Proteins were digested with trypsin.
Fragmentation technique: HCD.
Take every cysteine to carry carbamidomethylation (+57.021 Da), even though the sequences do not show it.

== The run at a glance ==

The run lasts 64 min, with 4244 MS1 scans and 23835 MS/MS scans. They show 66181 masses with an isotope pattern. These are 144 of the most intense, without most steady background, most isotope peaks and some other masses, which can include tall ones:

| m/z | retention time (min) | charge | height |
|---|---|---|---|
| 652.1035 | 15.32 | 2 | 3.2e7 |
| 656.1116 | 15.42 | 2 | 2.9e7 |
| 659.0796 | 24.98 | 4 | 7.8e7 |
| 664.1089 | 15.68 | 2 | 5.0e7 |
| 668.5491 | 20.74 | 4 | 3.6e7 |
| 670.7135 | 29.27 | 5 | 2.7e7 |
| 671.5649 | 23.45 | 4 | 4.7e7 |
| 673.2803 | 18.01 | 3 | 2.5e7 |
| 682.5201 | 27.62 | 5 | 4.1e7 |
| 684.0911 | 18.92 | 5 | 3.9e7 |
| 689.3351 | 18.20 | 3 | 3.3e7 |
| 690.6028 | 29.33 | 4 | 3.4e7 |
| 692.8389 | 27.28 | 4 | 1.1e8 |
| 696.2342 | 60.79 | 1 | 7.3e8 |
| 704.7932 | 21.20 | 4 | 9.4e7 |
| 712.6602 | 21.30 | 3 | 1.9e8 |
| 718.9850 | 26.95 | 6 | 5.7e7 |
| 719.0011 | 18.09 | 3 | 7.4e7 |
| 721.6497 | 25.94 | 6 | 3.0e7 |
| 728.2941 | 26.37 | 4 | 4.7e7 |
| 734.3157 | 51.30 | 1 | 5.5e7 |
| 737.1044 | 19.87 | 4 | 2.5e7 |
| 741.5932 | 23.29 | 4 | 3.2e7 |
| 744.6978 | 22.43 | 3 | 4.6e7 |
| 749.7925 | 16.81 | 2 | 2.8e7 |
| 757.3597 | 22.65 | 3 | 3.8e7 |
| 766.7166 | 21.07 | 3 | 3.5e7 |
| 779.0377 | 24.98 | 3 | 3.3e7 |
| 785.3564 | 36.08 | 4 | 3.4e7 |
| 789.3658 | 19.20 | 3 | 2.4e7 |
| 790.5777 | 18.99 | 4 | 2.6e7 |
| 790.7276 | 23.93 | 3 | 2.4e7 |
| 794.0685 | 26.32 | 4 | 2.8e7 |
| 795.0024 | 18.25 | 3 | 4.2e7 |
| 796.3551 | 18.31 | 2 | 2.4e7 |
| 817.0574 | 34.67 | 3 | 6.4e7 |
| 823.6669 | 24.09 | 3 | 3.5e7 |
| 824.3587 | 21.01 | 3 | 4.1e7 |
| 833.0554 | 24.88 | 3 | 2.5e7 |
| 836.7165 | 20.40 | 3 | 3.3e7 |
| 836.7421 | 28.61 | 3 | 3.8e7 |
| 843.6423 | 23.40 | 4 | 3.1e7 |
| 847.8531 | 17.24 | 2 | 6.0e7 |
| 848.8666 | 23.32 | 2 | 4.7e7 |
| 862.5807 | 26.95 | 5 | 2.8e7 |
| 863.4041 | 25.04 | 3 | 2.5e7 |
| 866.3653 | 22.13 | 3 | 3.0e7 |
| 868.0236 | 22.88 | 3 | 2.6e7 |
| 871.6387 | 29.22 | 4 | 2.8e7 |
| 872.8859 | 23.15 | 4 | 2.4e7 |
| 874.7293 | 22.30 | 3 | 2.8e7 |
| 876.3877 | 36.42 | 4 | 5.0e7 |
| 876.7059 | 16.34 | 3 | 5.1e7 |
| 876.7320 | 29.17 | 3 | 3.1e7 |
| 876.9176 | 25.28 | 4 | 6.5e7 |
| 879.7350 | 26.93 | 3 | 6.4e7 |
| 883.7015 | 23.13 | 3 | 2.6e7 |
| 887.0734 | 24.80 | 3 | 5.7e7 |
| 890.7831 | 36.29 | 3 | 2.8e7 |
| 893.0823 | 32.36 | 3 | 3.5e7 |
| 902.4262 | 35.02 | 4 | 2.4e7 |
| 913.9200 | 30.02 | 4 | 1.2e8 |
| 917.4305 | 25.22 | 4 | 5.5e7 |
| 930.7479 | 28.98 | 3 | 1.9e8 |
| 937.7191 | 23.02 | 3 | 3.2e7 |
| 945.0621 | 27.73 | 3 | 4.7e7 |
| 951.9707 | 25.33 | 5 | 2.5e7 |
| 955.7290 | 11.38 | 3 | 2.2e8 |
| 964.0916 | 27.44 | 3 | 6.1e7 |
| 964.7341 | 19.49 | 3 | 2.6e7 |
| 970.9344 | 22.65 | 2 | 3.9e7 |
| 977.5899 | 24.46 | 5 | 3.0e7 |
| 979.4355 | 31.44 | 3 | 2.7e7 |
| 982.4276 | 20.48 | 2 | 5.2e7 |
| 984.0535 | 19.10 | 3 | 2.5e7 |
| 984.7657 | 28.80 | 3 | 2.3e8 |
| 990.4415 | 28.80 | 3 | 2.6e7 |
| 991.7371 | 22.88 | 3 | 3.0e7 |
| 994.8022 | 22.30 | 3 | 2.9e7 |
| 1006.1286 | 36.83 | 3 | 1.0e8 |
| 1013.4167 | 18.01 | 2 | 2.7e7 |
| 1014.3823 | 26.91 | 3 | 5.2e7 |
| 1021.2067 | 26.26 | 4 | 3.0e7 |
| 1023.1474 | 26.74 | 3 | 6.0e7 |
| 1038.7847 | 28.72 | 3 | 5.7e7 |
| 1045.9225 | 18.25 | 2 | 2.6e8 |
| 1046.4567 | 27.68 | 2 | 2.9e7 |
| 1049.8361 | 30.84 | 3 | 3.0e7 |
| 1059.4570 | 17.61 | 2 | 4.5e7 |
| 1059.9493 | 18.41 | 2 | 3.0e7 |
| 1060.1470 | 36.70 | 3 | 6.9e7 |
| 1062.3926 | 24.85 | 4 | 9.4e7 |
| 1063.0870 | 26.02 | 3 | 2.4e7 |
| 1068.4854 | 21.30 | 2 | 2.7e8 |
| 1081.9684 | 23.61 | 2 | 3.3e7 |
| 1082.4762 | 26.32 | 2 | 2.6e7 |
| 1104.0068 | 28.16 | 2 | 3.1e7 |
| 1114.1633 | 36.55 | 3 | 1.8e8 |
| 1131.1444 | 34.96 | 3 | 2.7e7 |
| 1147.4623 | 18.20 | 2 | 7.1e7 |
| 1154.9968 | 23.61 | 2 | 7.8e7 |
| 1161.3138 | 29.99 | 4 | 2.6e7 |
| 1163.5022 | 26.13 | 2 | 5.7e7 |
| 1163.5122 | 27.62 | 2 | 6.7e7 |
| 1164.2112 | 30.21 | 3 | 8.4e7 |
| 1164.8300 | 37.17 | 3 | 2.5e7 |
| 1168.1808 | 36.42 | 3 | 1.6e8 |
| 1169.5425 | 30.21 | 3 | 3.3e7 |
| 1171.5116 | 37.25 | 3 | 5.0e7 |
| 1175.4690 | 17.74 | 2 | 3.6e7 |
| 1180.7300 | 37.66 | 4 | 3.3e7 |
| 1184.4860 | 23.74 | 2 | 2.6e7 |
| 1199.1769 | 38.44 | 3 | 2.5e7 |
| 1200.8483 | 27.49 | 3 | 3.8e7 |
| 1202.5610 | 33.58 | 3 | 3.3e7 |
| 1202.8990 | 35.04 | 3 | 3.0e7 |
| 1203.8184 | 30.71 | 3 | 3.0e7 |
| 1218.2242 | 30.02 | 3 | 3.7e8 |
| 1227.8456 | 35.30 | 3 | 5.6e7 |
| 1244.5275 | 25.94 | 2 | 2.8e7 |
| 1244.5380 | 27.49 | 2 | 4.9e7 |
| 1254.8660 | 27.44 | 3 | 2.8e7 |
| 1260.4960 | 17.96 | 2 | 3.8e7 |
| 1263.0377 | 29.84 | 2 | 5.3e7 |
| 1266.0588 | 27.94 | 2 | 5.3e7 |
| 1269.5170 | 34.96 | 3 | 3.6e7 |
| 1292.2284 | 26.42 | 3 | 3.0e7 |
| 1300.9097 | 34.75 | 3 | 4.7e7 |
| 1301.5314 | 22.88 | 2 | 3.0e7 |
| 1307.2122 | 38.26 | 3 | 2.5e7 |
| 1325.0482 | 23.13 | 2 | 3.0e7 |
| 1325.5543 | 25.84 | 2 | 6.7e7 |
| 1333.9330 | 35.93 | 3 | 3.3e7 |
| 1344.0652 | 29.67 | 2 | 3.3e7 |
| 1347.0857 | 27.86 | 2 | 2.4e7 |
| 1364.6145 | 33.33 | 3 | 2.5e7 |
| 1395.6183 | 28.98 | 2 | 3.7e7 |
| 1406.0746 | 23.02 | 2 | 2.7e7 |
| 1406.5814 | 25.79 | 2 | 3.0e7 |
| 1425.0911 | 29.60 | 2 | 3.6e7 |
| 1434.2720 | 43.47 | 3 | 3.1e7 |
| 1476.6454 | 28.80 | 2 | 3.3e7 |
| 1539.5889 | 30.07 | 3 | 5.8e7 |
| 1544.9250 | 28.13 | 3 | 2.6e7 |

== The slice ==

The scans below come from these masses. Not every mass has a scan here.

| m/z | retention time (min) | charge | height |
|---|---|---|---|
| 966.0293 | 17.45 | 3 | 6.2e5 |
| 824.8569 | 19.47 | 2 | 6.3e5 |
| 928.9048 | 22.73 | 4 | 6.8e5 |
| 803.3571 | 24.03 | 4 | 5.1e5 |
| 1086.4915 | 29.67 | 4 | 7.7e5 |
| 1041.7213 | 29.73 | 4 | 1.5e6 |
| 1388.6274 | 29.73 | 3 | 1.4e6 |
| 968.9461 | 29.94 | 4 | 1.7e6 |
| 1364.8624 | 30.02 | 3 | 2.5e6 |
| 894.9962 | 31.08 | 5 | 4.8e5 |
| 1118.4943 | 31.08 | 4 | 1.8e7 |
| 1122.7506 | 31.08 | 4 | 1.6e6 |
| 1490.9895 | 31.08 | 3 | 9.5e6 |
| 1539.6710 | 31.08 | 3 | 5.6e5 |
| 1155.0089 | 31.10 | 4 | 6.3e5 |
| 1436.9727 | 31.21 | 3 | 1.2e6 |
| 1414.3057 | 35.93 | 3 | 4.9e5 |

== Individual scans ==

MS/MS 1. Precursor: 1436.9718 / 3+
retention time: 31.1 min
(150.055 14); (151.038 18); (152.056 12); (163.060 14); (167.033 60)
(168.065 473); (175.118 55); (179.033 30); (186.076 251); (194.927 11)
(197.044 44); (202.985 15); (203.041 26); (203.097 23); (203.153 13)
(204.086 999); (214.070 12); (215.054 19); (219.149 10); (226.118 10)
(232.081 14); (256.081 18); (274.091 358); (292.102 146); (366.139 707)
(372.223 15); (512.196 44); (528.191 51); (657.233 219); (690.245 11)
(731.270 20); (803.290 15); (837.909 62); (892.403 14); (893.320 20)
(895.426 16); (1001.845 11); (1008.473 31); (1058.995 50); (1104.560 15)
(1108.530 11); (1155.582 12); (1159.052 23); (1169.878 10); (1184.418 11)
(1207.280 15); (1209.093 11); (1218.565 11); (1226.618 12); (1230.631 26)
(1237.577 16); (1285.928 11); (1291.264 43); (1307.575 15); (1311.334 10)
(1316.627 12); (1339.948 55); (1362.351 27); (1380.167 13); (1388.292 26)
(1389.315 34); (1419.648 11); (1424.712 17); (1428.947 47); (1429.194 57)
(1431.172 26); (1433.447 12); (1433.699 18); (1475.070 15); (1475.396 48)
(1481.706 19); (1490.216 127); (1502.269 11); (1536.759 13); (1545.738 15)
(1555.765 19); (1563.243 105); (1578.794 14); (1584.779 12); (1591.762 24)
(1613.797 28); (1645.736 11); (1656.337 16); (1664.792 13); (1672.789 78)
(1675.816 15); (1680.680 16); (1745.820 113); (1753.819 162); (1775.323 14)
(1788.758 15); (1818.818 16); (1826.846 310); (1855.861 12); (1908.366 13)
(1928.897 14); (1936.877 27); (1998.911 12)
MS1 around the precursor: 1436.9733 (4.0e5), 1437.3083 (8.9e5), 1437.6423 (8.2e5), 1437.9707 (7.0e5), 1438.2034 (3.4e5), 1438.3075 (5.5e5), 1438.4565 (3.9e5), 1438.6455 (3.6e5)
Leading candidate: FVNVTVTPEDQCRPNNVCTGVLTR, carrying an N-glycan of composition HexNAc3Hex3Fuc1NeuAc1 (+1532.550 Da) at an undetermined site
Probability correct: 0.90
Matched peaks: 175.118: y(1) | 1230.631: y(11) | 837.909: y(14) 2+ | 895.426: y(15) 2+ | 1008.473: y(17) 2+ | 1058.995: y(18) 2+ | 1108.530: y(19) 2+ | 1159.052: y(20) 2+ | 372.223: y(3)-NH3 | 1998.911: y(17)-NH3 | 219.149: a(2) | 168.065: HexNAc-2H2O | 186.076: HexNAc-H2O | 204.086: HexNAc | 274.091: NeuAc-H2O | 292.102: NeuAc | 366.139: HexHexNAc | 512.196: HexHexNAcFuc | 528.191: Hex2HexNAc | 657.233: HexHexNAcNeuAc | 1490.216: Y1 2+ | 1563.243: Y1+Fuc 2+ | 1591.762: Y2 2+ | 1664.792: Y2+Fuc 2+ | 1672.789: Y3 2+ | 1753.819: Y4 2+

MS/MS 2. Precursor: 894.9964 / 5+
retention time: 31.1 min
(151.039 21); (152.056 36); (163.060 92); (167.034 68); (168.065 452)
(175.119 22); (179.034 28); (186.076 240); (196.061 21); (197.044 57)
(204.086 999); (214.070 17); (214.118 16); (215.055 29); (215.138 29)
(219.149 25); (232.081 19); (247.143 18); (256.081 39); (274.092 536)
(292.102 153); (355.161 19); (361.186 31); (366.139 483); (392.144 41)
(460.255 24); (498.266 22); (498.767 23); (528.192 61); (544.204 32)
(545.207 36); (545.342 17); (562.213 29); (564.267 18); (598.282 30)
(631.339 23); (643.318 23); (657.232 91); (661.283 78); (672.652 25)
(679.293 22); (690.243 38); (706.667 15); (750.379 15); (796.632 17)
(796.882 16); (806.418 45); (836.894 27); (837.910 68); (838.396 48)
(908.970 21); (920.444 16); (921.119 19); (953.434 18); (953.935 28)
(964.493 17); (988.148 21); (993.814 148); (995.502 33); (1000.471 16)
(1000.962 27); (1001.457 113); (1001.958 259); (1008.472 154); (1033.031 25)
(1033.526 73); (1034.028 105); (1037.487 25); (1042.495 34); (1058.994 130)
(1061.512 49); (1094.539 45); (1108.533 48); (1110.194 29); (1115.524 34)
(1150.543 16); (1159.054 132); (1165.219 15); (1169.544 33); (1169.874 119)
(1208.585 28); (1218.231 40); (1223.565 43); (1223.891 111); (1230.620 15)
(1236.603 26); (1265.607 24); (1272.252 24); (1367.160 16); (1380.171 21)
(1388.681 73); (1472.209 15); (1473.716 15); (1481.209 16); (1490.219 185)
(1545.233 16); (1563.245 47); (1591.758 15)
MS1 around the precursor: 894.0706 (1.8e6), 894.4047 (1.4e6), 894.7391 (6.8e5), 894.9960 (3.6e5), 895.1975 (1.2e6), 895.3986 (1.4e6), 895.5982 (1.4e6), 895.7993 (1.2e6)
Leading candidate: FVNVTVTPEDQCRPNNVCTGVLTR and an N-glycan of composition HexNAc3Hex4Fuc1NeuAc1 (+1694.603 Da), position not fixed by the fragments
Probability correct: 0.90
Matched peaks: 175.119: y(1) | 545.342: y(5) | 806.418: y(7) | 837.910: y(14) 2+ | 1008.472: y(17) 2+ | 672.652: y(17) 3+ | 1058.994: y(18) 2+ | 1108.533: y(19) 2+ | 1159.054: y(20) 2+ | 1208.585: y(21) 2+ | 1265.607: y(22) 2+ | 247.143: b(2) | 361.186: b(3) | 460.255: b(4) | 1150.543: y(20)-NH3 2+ | 219.149: a(2) | 168.065: HexNAc-2H2O | 186.076: HexNAc-H2O | 204.086: HexNAc | 274.092: NeuAc-H2O | 292.102: NeuAc | 366.139: HexHexNAc | 528.192: Hex2HexNAc | 657.232: HexHexNAcNeuAc | 836.894: Y3 4+ | 993.814: Y1 3+ | 1042.495: Y1+Fuc 3+ | 1061.512: Y2 3+ | 1110.194: Y2+Fuc 3+ | 1115.524: Y3 3+ | 1169.544: Y4 3+ | 1223.565: Y5 3+ | 1388.681: Y0 2+ | 1490.219: Y1 2+ | 1563.245: Y1+Fuc 2+ | 1591.758: Y2 2+ | 214.118: internal VN | 215.138: internal LT | 1169.874: Y4 3+ 13C | 1223.891: Y5 3+ 13C

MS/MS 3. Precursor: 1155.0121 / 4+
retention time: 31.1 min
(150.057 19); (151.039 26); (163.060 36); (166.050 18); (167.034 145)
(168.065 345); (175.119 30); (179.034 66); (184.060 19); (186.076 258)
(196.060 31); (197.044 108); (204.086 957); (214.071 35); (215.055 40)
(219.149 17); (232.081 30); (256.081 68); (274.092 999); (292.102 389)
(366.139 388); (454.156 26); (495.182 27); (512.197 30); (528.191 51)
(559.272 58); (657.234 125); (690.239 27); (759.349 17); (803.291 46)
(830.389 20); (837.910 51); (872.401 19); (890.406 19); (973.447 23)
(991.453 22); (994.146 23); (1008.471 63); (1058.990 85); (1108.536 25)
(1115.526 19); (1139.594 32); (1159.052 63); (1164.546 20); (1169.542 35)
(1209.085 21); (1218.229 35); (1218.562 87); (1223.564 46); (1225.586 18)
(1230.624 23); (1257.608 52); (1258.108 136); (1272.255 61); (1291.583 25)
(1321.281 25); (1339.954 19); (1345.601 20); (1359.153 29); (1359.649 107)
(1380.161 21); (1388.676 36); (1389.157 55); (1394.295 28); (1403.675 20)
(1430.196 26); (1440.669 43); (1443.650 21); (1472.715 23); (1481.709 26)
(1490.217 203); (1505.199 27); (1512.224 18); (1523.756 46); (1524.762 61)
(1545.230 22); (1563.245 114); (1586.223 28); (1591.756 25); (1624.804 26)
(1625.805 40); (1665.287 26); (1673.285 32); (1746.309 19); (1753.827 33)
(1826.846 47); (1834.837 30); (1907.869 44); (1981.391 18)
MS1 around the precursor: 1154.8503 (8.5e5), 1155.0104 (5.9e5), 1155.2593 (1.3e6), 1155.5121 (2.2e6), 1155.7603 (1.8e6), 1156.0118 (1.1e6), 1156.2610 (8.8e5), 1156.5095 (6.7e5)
Leading candidate: FVNVTVTPEDQCRPNNVCTGVLTR with an N-glycan of about 1841 Da, composition not settled
Probability correct: 0.90
Matched peaks: 175.119: y(1) | 837.910: y(14) 2+ | 1008.471: y(17) 2+ | 1058.990: y(18) 2+ | 1108.536: y(19) 2+ | 1159.052: y(20) 2+ | 219.149: a(2) | 168.065: HexNAc-2H2O | 186.076: HexNAc-H2O | 204.086: HexNAc | 274.092: NeuAc-H2O | 292.102: NeuAc | 366.139: HexHexNAc | 512.197: HexHexNAcFuc | 528.191: Hex2HexNAc | 657.234: HexHexNAcNeuAc | 1115.526: Y3 3+ | 1169.542: Y4 3+ | 1223.564: Y5 3+ | 1388.676: Y0 2+ | 1490.217: Y1 2+ | 1563.245: Y1+Fuc 2+ | 1591.756: Y2 2+ | 1834.837: Y5 2+

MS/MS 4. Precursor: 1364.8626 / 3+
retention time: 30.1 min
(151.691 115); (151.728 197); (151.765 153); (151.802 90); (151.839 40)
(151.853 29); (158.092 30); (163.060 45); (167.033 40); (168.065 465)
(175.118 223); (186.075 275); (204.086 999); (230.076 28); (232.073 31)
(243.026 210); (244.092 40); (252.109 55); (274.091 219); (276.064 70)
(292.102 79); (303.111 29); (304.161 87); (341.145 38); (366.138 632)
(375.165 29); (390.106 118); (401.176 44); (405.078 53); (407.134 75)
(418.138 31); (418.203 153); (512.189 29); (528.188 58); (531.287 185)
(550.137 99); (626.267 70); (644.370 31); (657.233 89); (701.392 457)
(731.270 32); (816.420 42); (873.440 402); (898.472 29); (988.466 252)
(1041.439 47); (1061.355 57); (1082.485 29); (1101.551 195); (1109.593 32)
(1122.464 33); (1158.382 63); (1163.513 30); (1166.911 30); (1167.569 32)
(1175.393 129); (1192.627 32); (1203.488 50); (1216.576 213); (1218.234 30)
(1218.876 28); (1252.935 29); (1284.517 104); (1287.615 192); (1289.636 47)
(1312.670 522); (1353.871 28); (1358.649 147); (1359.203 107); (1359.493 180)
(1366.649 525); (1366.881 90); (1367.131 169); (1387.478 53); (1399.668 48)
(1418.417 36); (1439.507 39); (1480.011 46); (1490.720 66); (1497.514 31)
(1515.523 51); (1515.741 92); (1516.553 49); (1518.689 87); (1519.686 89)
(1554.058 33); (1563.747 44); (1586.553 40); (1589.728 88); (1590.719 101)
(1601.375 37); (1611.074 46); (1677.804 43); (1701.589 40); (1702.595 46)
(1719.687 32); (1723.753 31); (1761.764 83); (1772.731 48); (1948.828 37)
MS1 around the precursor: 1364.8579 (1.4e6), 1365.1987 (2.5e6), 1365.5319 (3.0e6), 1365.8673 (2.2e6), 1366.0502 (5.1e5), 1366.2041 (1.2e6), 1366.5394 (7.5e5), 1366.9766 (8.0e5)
Leading candidate: CDNCPYNHNPDQADTDNNGEGDACAADIDGDGILNER
Probability correct: 0.99
Matched peaks: 175.118: y(1) | 304.161: y(2) | 418.203: y(3) | 531.287: y(4) | 644.370: y(5) | 701.392: y(6) | 816.420: y(7) | 873.440: y(8) | 988.466: y(9) | 1101.551: y(10) | 1216.576: y(11) | 1287.615: y(12) | 1358.649: y(13) | 1518.689: y(14) | 1589.728: y(15) | 1761.764: y(17) | 276.064: b(2) | 390.106: b(3) | 550.137: b(4) | 1061.355: b(8) | 1175.393: b(9) | 1387.478: b(11) | 1515.523: b(12) | 1701.589: b(14) | 158.092: y(1)-NH3 | 401.176: y(3)-NH3 | 1497.514: b(12)-H2O | 230.076: internal GDG | 244.092: internal GEG | 303.111: internal ACA | 341.145: internal PDQ | 375.165: internal PYN | 418.138: internal DACA | 626.267: internal PYNHN | 1519.686: y(14) 13C | 1590.719: y(15) 13C | 1702.595: b(14) 13C

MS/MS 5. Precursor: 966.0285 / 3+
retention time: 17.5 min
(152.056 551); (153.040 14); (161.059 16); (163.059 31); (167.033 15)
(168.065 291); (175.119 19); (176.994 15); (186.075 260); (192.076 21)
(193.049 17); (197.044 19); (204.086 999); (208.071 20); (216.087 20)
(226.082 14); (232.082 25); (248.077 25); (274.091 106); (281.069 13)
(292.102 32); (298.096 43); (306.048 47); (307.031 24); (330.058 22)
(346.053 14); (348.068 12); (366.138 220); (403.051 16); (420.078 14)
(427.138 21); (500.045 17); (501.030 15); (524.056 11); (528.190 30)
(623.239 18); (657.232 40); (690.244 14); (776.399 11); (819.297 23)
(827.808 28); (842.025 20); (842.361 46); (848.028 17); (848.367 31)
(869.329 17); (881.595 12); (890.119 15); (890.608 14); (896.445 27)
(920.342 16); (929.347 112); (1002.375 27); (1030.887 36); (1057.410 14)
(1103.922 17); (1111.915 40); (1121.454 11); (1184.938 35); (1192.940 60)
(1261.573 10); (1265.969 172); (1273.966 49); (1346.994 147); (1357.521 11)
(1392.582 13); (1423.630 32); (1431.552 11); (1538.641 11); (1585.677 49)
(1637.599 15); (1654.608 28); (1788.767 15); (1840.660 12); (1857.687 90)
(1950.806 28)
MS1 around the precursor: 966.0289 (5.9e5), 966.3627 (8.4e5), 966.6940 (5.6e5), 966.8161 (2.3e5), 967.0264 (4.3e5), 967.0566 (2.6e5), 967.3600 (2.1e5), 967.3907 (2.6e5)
Leading candidate: CHEGNGTFECGACR with an N-glycan of about 1241 Da, composition not settled
Probability correct: 0.90
Matched peaks: 175.119: y(1) | 623.239: y(5) | 1057.410: y(9) | 1357.521: y(12) | 298.096: b(2) | 427.138: b(3) | 168.065: HexNAc-2H2O | 186.075: HexNAc-H2O | 204.086: HexNAc | 366.138: HexHexNAc | 528.190: Hex2HexNAc | 827.808: Y0 2+ | 929.347: Y1 2+ | 1002.375: Y1+Fuc 2+ | 1030.887: Y2 2+ | 1103.922: Y2+Fuc 2+ | 1111.915: Y3 2+ | 1192.940: Y4 2+ | 1273.966: Y5 2+ | 1654.608: Y0 | 1857.687: Y1

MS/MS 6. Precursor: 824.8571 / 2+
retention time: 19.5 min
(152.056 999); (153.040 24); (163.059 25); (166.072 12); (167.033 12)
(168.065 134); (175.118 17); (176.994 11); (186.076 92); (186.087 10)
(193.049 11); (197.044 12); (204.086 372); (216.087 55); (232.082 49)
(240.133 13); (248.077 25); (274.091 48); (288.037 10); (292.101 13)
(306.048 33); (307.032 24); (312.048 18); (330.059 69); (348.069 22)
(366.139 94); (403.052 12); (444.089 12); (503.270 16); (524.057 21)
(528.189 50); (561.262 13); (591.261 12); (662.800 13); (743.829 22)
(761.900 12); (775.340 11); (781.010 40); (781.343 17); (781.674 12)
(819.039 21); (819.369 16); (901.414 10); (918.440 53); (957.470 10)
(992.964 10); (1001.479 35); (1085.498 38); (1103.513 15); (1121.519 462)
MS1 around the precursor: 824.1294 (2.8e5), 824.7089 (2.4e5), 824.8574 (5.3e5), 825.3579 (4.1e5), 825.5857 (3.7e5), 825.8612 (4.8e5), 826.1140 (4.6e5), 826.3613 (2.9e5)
Leading candidate: NATEAAWR with an N-glycan of about 730 Da, composition not settled
Probability correct: 0.90
Matched peaks: 175.118: y(1) | 503.270: y(4) | 186.087: b(2) | 168.065: HexNAc-2H2O | 186.076: HexNAc-H2O | 204.086: HexNAc | 366.139: HexHexNAc | 528.189: Hex2HexNAc | 561.262: Y1 2+ | 662.800: Y2 2+ | 743.829: Y3 2+ | 918.440: Y0 | 1121.519: Y1

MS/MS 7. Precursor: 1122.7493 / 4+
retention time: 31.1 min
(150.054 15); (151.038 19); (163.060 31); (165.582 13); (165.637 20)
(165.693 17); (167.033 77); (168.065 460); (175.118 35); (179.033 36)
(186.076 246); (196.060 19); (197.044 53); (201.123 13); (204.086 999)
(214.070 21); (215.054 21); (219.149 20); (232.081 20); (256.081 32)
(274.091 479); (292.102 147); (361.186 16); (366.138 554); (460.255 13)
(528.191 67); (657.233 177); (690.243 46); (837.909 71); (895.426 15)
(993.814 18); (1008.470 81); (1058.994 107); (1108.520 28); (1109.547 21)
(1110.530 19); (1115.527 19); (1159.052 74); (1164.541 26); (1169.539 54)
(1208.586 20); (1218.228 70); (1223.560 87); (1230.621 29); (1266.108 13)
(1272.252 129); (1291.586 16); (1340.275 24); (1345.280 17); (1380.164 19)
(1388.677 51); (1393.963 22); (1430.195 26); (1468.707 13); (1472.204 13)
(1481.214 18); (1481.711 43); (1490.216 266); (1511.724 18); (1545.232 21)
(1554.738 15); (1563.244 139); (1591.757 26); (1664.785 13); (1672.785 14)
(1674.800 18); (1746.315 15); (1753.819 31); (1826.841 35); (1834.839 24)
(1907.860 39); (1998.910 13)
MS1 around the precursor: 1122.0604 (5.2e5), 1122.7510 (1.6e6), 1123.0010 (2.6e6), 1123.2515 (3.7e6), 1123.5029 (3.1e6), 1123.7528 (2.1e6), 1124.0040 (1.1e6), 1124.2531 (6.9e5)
Leading candidate: FVNVTVTPEDQCRPNNVCTGVLTR, glycosylated (about 1712 Da of glycan, composition uncertain)
Probability correct: 0.90
Matched peaks: 175.118: y(1) | 1674.800: y(14) | 837.909: y(14) 2+ | 895.426: y(15) 2+ | 1008.470: y(17) 2+ | 1058.994: y(18) 2+ | 1108.520: y(19) 2+ | 1159.052: y(20) 2+ | 1208.586: y(21) 2+ | 361.186: b(3) | 460.255: b(4) | 1998.910: y(17)-NH3 | 219.149: a(2) | 168.065: HexNAc-2H2O | 186.076: HexNAc-H2O | 204.086: HexNAc | 366.138: HexHexNAc | 528.191: Hex2HexNAc | 993.814: Y1 3+ | 1115.527: Y3 3+ | 1169.539: Y4 3+ | 1223.560: Y5 3+ | 1388.677: Y0 2+ | 1490.216: Y1 2+ | 1563.244: Y1+Fuc 2+ | 1591.757: Y2 2+ | 1664.785: Y2+Fuc 2+ | 1672.785: Y3 2+ | 1753.819: Y4 2+ | 1834.839: Y5 2+ | 201.123: internal VT

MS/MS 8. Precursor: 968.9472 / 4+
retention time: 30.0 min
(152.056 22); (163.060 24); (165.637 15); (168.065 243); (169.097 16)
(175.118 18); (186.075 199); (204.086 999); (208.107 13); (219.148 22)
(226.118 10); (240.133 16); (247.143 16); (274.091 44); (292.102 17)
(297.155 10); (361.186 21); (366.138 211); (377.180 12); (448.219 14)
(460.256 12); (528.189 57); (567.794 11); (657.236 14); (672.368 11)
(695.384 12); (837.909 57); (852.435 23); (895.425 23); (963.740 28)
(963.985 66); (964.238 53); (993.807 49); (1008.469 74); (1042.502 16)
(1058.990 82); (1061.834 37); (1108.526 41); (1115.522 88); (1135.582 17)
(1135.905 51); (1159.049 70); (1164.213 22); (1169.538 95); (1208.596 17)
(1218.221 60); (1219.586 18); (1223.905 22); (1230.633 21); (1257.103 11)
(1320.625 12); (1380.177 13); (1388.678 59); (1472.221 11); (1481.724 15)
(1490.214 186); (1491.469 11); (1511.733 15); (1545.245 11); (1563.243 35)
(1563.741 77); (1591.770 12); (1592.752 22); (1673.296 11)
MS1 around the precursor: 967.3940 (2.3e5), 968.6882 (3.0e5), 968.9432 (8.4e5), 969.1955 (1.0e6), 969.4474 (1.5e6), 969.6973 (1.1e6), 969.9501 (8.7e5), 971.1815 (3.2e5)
Leading candidate: FVNVTVTPEDQCRPNNVCTGVLTR plus an N-glycan near 1095 Da; its composition is open, taking the precursor as the M+1 isotope peak
Probability correct: 0.90
Matched peaks: 175.118: y(1) | 837.909: y(14) 2+ | 895.425: y(15) 2+ | 1008.469: y(17) 2+ | 1058.990: y(18) 2+ | 1108.526: y(19) 2+ | 1159.049: y(20) 2+ | 247.143: b(2) | 361.186: b(3) | 460.256: b(4) | 1257.103: y(22)-NH3 2+ | 219.148: a(2) | 168.065: HexNAc-2H2O | 186.075: HexNAc-H2O | 204.086: HexNAc | 366.138: HexHexNAc | 528.189: Hex2HexNAc | 993.807: Y1 3+ | 1115.522: Y3 3+ | 1169.538: Y4 3+ | 1388.678: Y0 2+ | 1490.214: Y1 2+

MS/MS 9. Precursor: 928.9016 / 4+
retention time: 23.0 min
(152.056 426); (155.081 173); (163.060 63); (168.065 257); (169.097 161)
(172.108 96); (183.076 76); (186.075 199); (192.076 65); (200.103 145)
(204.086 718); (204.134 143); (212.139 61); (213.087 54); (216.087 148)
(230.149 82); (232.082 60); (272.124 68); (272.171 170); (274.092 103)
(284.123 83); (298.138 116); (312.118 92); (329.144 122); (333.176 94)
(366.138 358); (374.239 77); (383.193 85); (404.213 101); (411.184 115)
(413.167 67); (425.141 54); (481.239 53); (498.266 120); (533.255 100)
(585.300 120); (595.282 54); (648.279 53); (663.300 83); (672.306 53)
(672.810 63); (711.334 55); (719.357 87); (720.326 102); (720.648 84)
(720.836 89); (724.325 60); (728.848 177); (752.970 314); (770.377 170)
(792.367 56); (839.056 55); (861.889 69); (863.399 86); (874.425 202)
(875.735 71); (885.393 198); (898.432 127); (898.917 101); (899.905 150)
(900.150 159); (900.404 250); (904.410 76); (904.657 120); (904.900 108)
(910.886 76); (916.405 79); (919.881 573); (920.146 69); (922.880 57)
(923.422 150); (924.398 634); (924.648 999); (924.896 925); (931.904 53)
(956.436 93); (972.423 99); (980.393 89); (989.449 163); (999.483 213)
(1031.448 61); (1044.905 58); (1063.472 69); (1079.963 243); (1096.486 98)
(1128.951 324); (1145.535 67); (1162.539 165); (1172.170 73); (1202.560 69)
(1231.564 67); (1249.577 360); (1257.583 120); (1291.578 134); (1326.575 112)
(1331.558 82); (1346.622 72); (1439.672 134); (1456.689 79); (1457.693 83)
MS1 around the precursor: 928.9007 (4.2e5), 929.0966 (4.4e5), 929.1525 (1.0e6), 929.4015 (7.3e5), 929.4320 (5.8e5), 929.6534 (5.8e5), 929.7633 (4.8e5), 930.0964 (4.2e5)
Leading candidate: QAEVANQETKEDLPAEN[Deamidated]GETKTEESPAS[Phospho]DEAGEK
Probability correct: 0.90
Matched peaks: 333.176: y(3) | 404.213: y(4) | 533.255: y(5) | 648.279: y(6) | 922.880: y(17) 2+ | 980.393: y(18) 2+ | 1044.905: y(19) 2+ | 1128.951: y(21) 2+ | 752.970: y(21) 3+ | 200.103: b(2) | 329.144: b(3) | 672.306: b(12) 2+ | 1456.689: b(13) | 728.848: b(13) 2+ | 1257.583: b(23) 2+ | 885.393: y(9)-H3PO4 | 972.423: y(10)-H3PO4 | 1331.558: y(13)-H3PO4 | 1079.963: y(21)-H3PO4 2+ | 183.076: b(2)-NH3 | 312.118: b(3)-NH3 | 411.184: b(4)-NH3 | 481.239: b(5)-H2O | 595.282: b(6)-H2O | 724.325: b(7)-NH3 | 1326.575: b(12)-NH3 | 663.300: b(12)-H2O 2+ | 1439.672: b(13)-NH3 | 172.108: a(2) | 904.410: parent-H3PO4 4+ | 924.398: parent-H2O 4+ | 924.648: parent-NH3 4+ | 298.138: internal PAE | 413.167: internal PAEN[Deamidated] | 672.810: b(12) 2+ 13C | 904.657: parent-H3PO4 4+ 13C | 904.900: parent-H3PO4 4+ 13C2 | 924.896: parent-NH3 4+ 13C | 1457.693: b(13) 13C

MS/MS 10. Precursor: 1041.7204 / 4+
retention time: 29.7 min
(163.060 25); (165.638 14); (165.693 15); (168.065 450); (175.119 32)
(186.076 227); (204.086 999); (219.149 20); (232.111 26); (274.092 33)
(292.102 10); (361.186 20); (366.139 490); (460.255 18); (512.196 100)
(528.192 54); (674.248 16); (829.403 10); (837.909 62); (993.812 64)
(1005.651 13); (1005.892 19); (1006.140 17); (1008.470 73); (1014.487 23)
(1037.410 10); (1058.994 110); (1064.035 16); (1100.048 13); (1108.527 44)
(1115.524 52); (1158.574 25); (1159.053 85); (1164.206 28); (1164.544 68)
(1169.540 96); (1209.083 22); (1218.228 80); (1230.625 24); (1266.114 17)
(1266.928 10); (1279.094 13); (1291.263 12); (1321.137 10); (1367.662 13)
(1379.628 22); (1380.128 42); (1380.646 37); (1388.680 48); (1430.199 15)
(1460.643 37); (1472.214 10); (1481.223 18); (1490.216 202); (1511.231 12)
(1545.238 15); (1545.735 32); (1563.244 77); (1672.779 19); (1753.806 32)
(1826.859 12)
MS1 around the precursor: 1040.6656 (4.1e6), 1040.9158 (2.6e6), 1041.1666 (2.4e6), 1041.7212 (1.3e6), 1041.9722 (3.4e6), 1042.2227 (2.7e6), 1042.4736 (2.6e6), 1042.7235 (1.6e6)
Leading candidate: FVNVTVTPEDQCRPNNVCTGVLTR plus an N-glycan near 1388 Da; its composition is open
Probability correct: 0.90
Matched peaks: 175.119: y(1) | 1230.625: y(11) | 837.909: y(14) 2+ | 1008.470: y(17) 2+ | 1058.994: y(18) 2+ | 1108.527: y(19) 2+ | 1159.053: y(20) 2+ | 361.186: b(3) | 460.255: b(4) | 829.403: y(14)-NH3 2+ | 219.149: a(2) | 168.065: HexNAc-2H2O | 186.076: HexNAc-H2O | 204.086: HexNAc | 366.139: HexHexNAc | 512.196: HexHexNAcFuc | 528.192: Hex2HexNAc | 993.812: Y1 3+ | 1115.524: Y3 3+ | 1169.540: Y4 3+ | 1388.680: Y0 2+ | 1490.216: Y1 2+ | 1563.244: Y1+Fuc 2+ | 1672.779: Y3 2+ | 1753.806: Y4 2+

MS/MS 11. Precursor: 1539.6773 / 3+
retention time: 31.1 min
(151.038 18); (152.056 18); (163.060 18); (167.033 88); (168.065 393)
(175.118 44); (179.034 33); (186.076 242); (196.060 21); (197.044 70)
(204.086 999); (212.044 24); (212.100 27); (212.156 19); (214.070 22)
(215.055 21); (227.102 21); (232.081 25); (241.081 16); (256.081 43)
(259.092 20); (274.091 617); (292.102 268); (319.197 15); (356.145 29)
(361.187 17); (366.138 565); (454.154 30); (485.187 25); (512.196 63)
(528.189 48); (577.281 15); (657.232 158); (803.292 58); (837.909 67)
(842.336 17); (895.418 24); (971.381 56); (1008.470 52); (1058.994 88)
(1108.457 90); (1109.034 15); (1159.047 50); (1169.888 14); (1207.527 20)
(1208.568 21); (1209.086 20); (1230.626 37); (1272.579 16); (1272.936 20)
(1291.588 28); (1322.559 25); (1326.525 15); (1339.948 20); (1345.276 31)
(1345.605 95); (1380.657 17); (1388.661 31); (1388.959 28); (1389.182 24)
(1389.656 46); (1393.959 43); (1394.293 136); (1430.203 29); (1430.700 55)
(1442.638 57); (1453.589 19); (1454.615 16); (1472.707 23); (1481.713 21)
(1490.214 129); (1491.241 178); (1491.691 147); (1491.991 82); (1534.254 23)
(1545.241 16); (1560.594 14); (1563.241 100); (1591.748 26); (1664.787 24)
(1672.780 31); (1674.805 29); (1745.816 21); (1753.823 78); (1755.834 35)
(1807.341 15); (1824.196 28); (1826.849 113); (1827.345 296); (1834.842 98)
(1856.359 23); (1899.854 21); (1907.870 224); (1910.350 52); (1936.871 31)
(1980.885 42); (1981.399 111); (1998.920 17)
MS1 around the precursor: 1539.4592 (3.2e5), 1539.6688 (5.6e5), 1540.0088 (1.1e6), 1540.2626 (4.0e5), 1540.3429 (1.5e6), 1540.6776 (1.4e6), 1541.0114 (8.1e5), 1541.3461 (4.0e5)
Leading candidate: FVNVTVTPEDQCRPNNVCTGVLTR plus an N-glycan near 1841 Da; its composition is open
Probability correct: 0.90
Matched peaks: 175.118: y(1) | 1230.626: y(11) | 1674.805: y(14) | 837.909: y(14) 2+ | 895.418: y(15) 2+ | 1008.470: y(17) 2+ | 1058.994: y(18) 2+ | 1159.047: y(20) 2+ | 1208.568: y(21) 2+ | 361.187: b(3) | 1998.920: y(17)-NH3 | 168.065: HexNAc-2H2O | 186.076: HexNAc-H2O | 204.086: HexNAc | 274.091: NeuAc-H2O | 292.102: NeuAc | 366.138: HexHexNAc | 512.196: HexHexNAcFuc | 528.189: Hex2HexNAc | 657.232: HexHexNAcNeuAc | 1388.661: Y0 2+ | 1490.214: Y1 2+ | 1563.241: Y1+Fuc 2+ | 1591.748: Y2 2+ | 1664.787: Y2+Fuc 2+ | 1672.780: Y3 2+ | 1753.823: Y4 2+ | 1834.842: Y5 2+ | 212.100: internal PN | 227.102: internal PE

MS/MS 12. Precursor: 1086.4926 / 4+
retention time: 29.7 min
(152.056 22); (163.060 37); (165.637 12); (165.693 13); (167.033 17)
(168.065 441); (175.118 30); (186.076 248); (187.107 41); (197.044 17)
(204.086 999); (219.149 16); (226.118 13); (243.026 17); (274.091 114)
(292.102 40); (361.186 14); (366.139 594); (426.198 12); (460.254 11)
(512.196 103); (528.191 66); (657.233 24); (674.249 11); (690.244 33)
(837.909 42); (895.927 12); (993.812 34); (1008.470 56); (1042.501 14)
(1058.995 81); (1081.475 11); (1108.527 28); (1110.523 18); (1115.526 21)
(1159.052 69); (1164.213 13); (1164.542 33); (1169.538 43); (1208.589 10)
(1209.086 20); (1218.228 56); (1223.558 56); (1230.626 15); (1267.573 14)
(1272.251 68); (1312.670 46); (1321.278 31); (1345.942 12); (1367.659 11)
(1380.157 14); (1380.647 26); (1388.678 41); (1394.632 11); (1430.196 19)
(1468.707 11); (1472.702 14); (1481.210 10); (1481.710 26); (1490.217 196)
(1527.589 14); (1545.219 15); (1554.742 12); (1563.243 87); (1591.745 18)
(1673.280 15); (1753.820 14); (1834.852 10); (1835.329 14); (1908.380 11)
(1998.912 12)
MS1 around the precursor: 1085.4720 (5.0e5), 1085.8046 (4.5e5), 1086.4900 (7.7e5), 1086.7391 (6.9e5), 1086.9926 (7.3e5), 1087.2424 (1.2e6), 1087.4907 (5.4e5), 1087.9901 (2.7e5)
Leading candidate: FVNVTVTPEDQCRPNNVCTGVLTR carrying about 1566 Da of N-glycan of unsettled composition, taking the precursor as the M+1 isotope peak
Probability correct: 0.90
Matched peaks: 175.118: y(1) | 1230.626: y(11) | 837.909: y(14) 2+ | 1008.470: y(17) 2+ | 1058.995: y(18) 2+ | 1108.527: y(19) 2+ | 1159.052: y(20) 2+ | 1208.589: y(21) 2+ | 361.186: b(3) | 460.254: b(4) | 1998.912: y(17)-NH3 | 219.149: a(2) | 168.065: HexNAc-2H2O | 186.076: HexNAc-H2O | 204.086: HexNAc | 366.139: HexHexNAc | 512.196: HexHexNAcFuc | 528.191: Hex2HexNAc | 993.812: Y1 3+ | 1042.501: Y1+Fuc 3+ | 1115.526: Y3 3+ | 1169.538: Y4 3+ | 1223.558: Y5 3+ | 1388.678: Y0 2+ | 1490.217: Y1 2+ | 1563.243: Y1+Fuc 2+ | 1591.745: Y2 2+ | 1753.820: Y4 2+ | 1209.086: y(21) 2+ 13C

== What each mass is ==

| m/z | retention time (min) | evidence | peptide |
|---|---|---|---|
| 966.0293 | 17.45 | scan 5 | CHEGNGTFECGACR with an N-glycan of about 1241 Da, composition not settled |
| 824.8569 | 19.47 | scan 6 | NATEAAWR with an N-glycan of about 730 Da, composition not settled |
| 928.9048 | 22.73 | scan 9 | QAEVANQETKEDLPAEN[Deamidated]GETKTEESPAS[Phospho]DEAGEK |
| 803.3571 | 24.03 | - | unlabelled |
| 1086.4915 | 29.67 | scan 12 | FVNVTVTPEDQCRPNNVCTGVLTR plus an N-glycan near 1566 Da; its composition is open, taking the precursor as the M+1 isotope peak |
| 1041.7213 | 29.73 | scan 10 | FVNVTVTPEDQCRPNNVCTGVLTR with an N-glycan of about 1388 Da, composition not settled |
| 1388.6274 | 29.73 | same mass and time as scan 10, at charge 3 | FVNVTVTPEDQCRPNNVCTGVLTR with an N-glycan of about 1388 Da, composition not settled |
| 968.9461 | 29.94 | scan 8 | FVNVTVTPEDQCRPNNVCTGVLTR, glycosylated (about 1095 Da of glycan, composition uncertain), taking the precursor as the M+1 isotope peak |
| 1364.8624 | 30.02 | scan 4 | CDNCPYNHNPDQADTDNNGEGDACAADIDGDGILNER |
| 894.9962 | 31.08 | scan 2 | FVNVTVTPEDQCRPNNVCTGVLTR with an N-glycan of composition HexNAc3Hex4Fuc1NeuAc1 (+1694.603 Da) (unlocalised) |
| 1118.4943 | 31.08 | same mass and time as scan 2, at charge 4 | FVNVTVTPEDQCRPNNVCTGVLTR, carrying an N-glycan of composition HexNAc3Hex4Fuc1NeuAc1 (+1694.603 Da) at an undetermined site |
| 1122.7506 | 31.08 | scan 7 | FVNVTVTPEDQCRPNNVCTGVLTR, glycosylated (about 1712 Da of glycan, composition uncertain) |
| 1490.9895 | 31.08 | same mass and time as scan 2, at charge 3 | FVNVTVTPEDQCRPNNVCTGVLTR with an N-glycan of composition HexNAc3Hex4Fuc1NeuAc1 (+1694.603 Da) (unlocalised) |
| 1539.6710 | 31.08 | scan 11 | FVNVTVTPEDQCRPNNVCTGVLTR carrying about 1841 Da of N-glycan of unsettled composition |
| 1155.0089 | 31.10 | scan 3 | FVNVTVTPEDQCRPNNVCTGVLTR with an N-glycan of about 1841 Da, composition not settled |
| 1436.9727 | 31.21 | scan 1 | FVNVTVTPEDQCRPNNVCTGVLTR with an N-glycan of composition HexNAc3Hex3Fuc1NeuAc1 (+1532.550 Da); the site is not settled |
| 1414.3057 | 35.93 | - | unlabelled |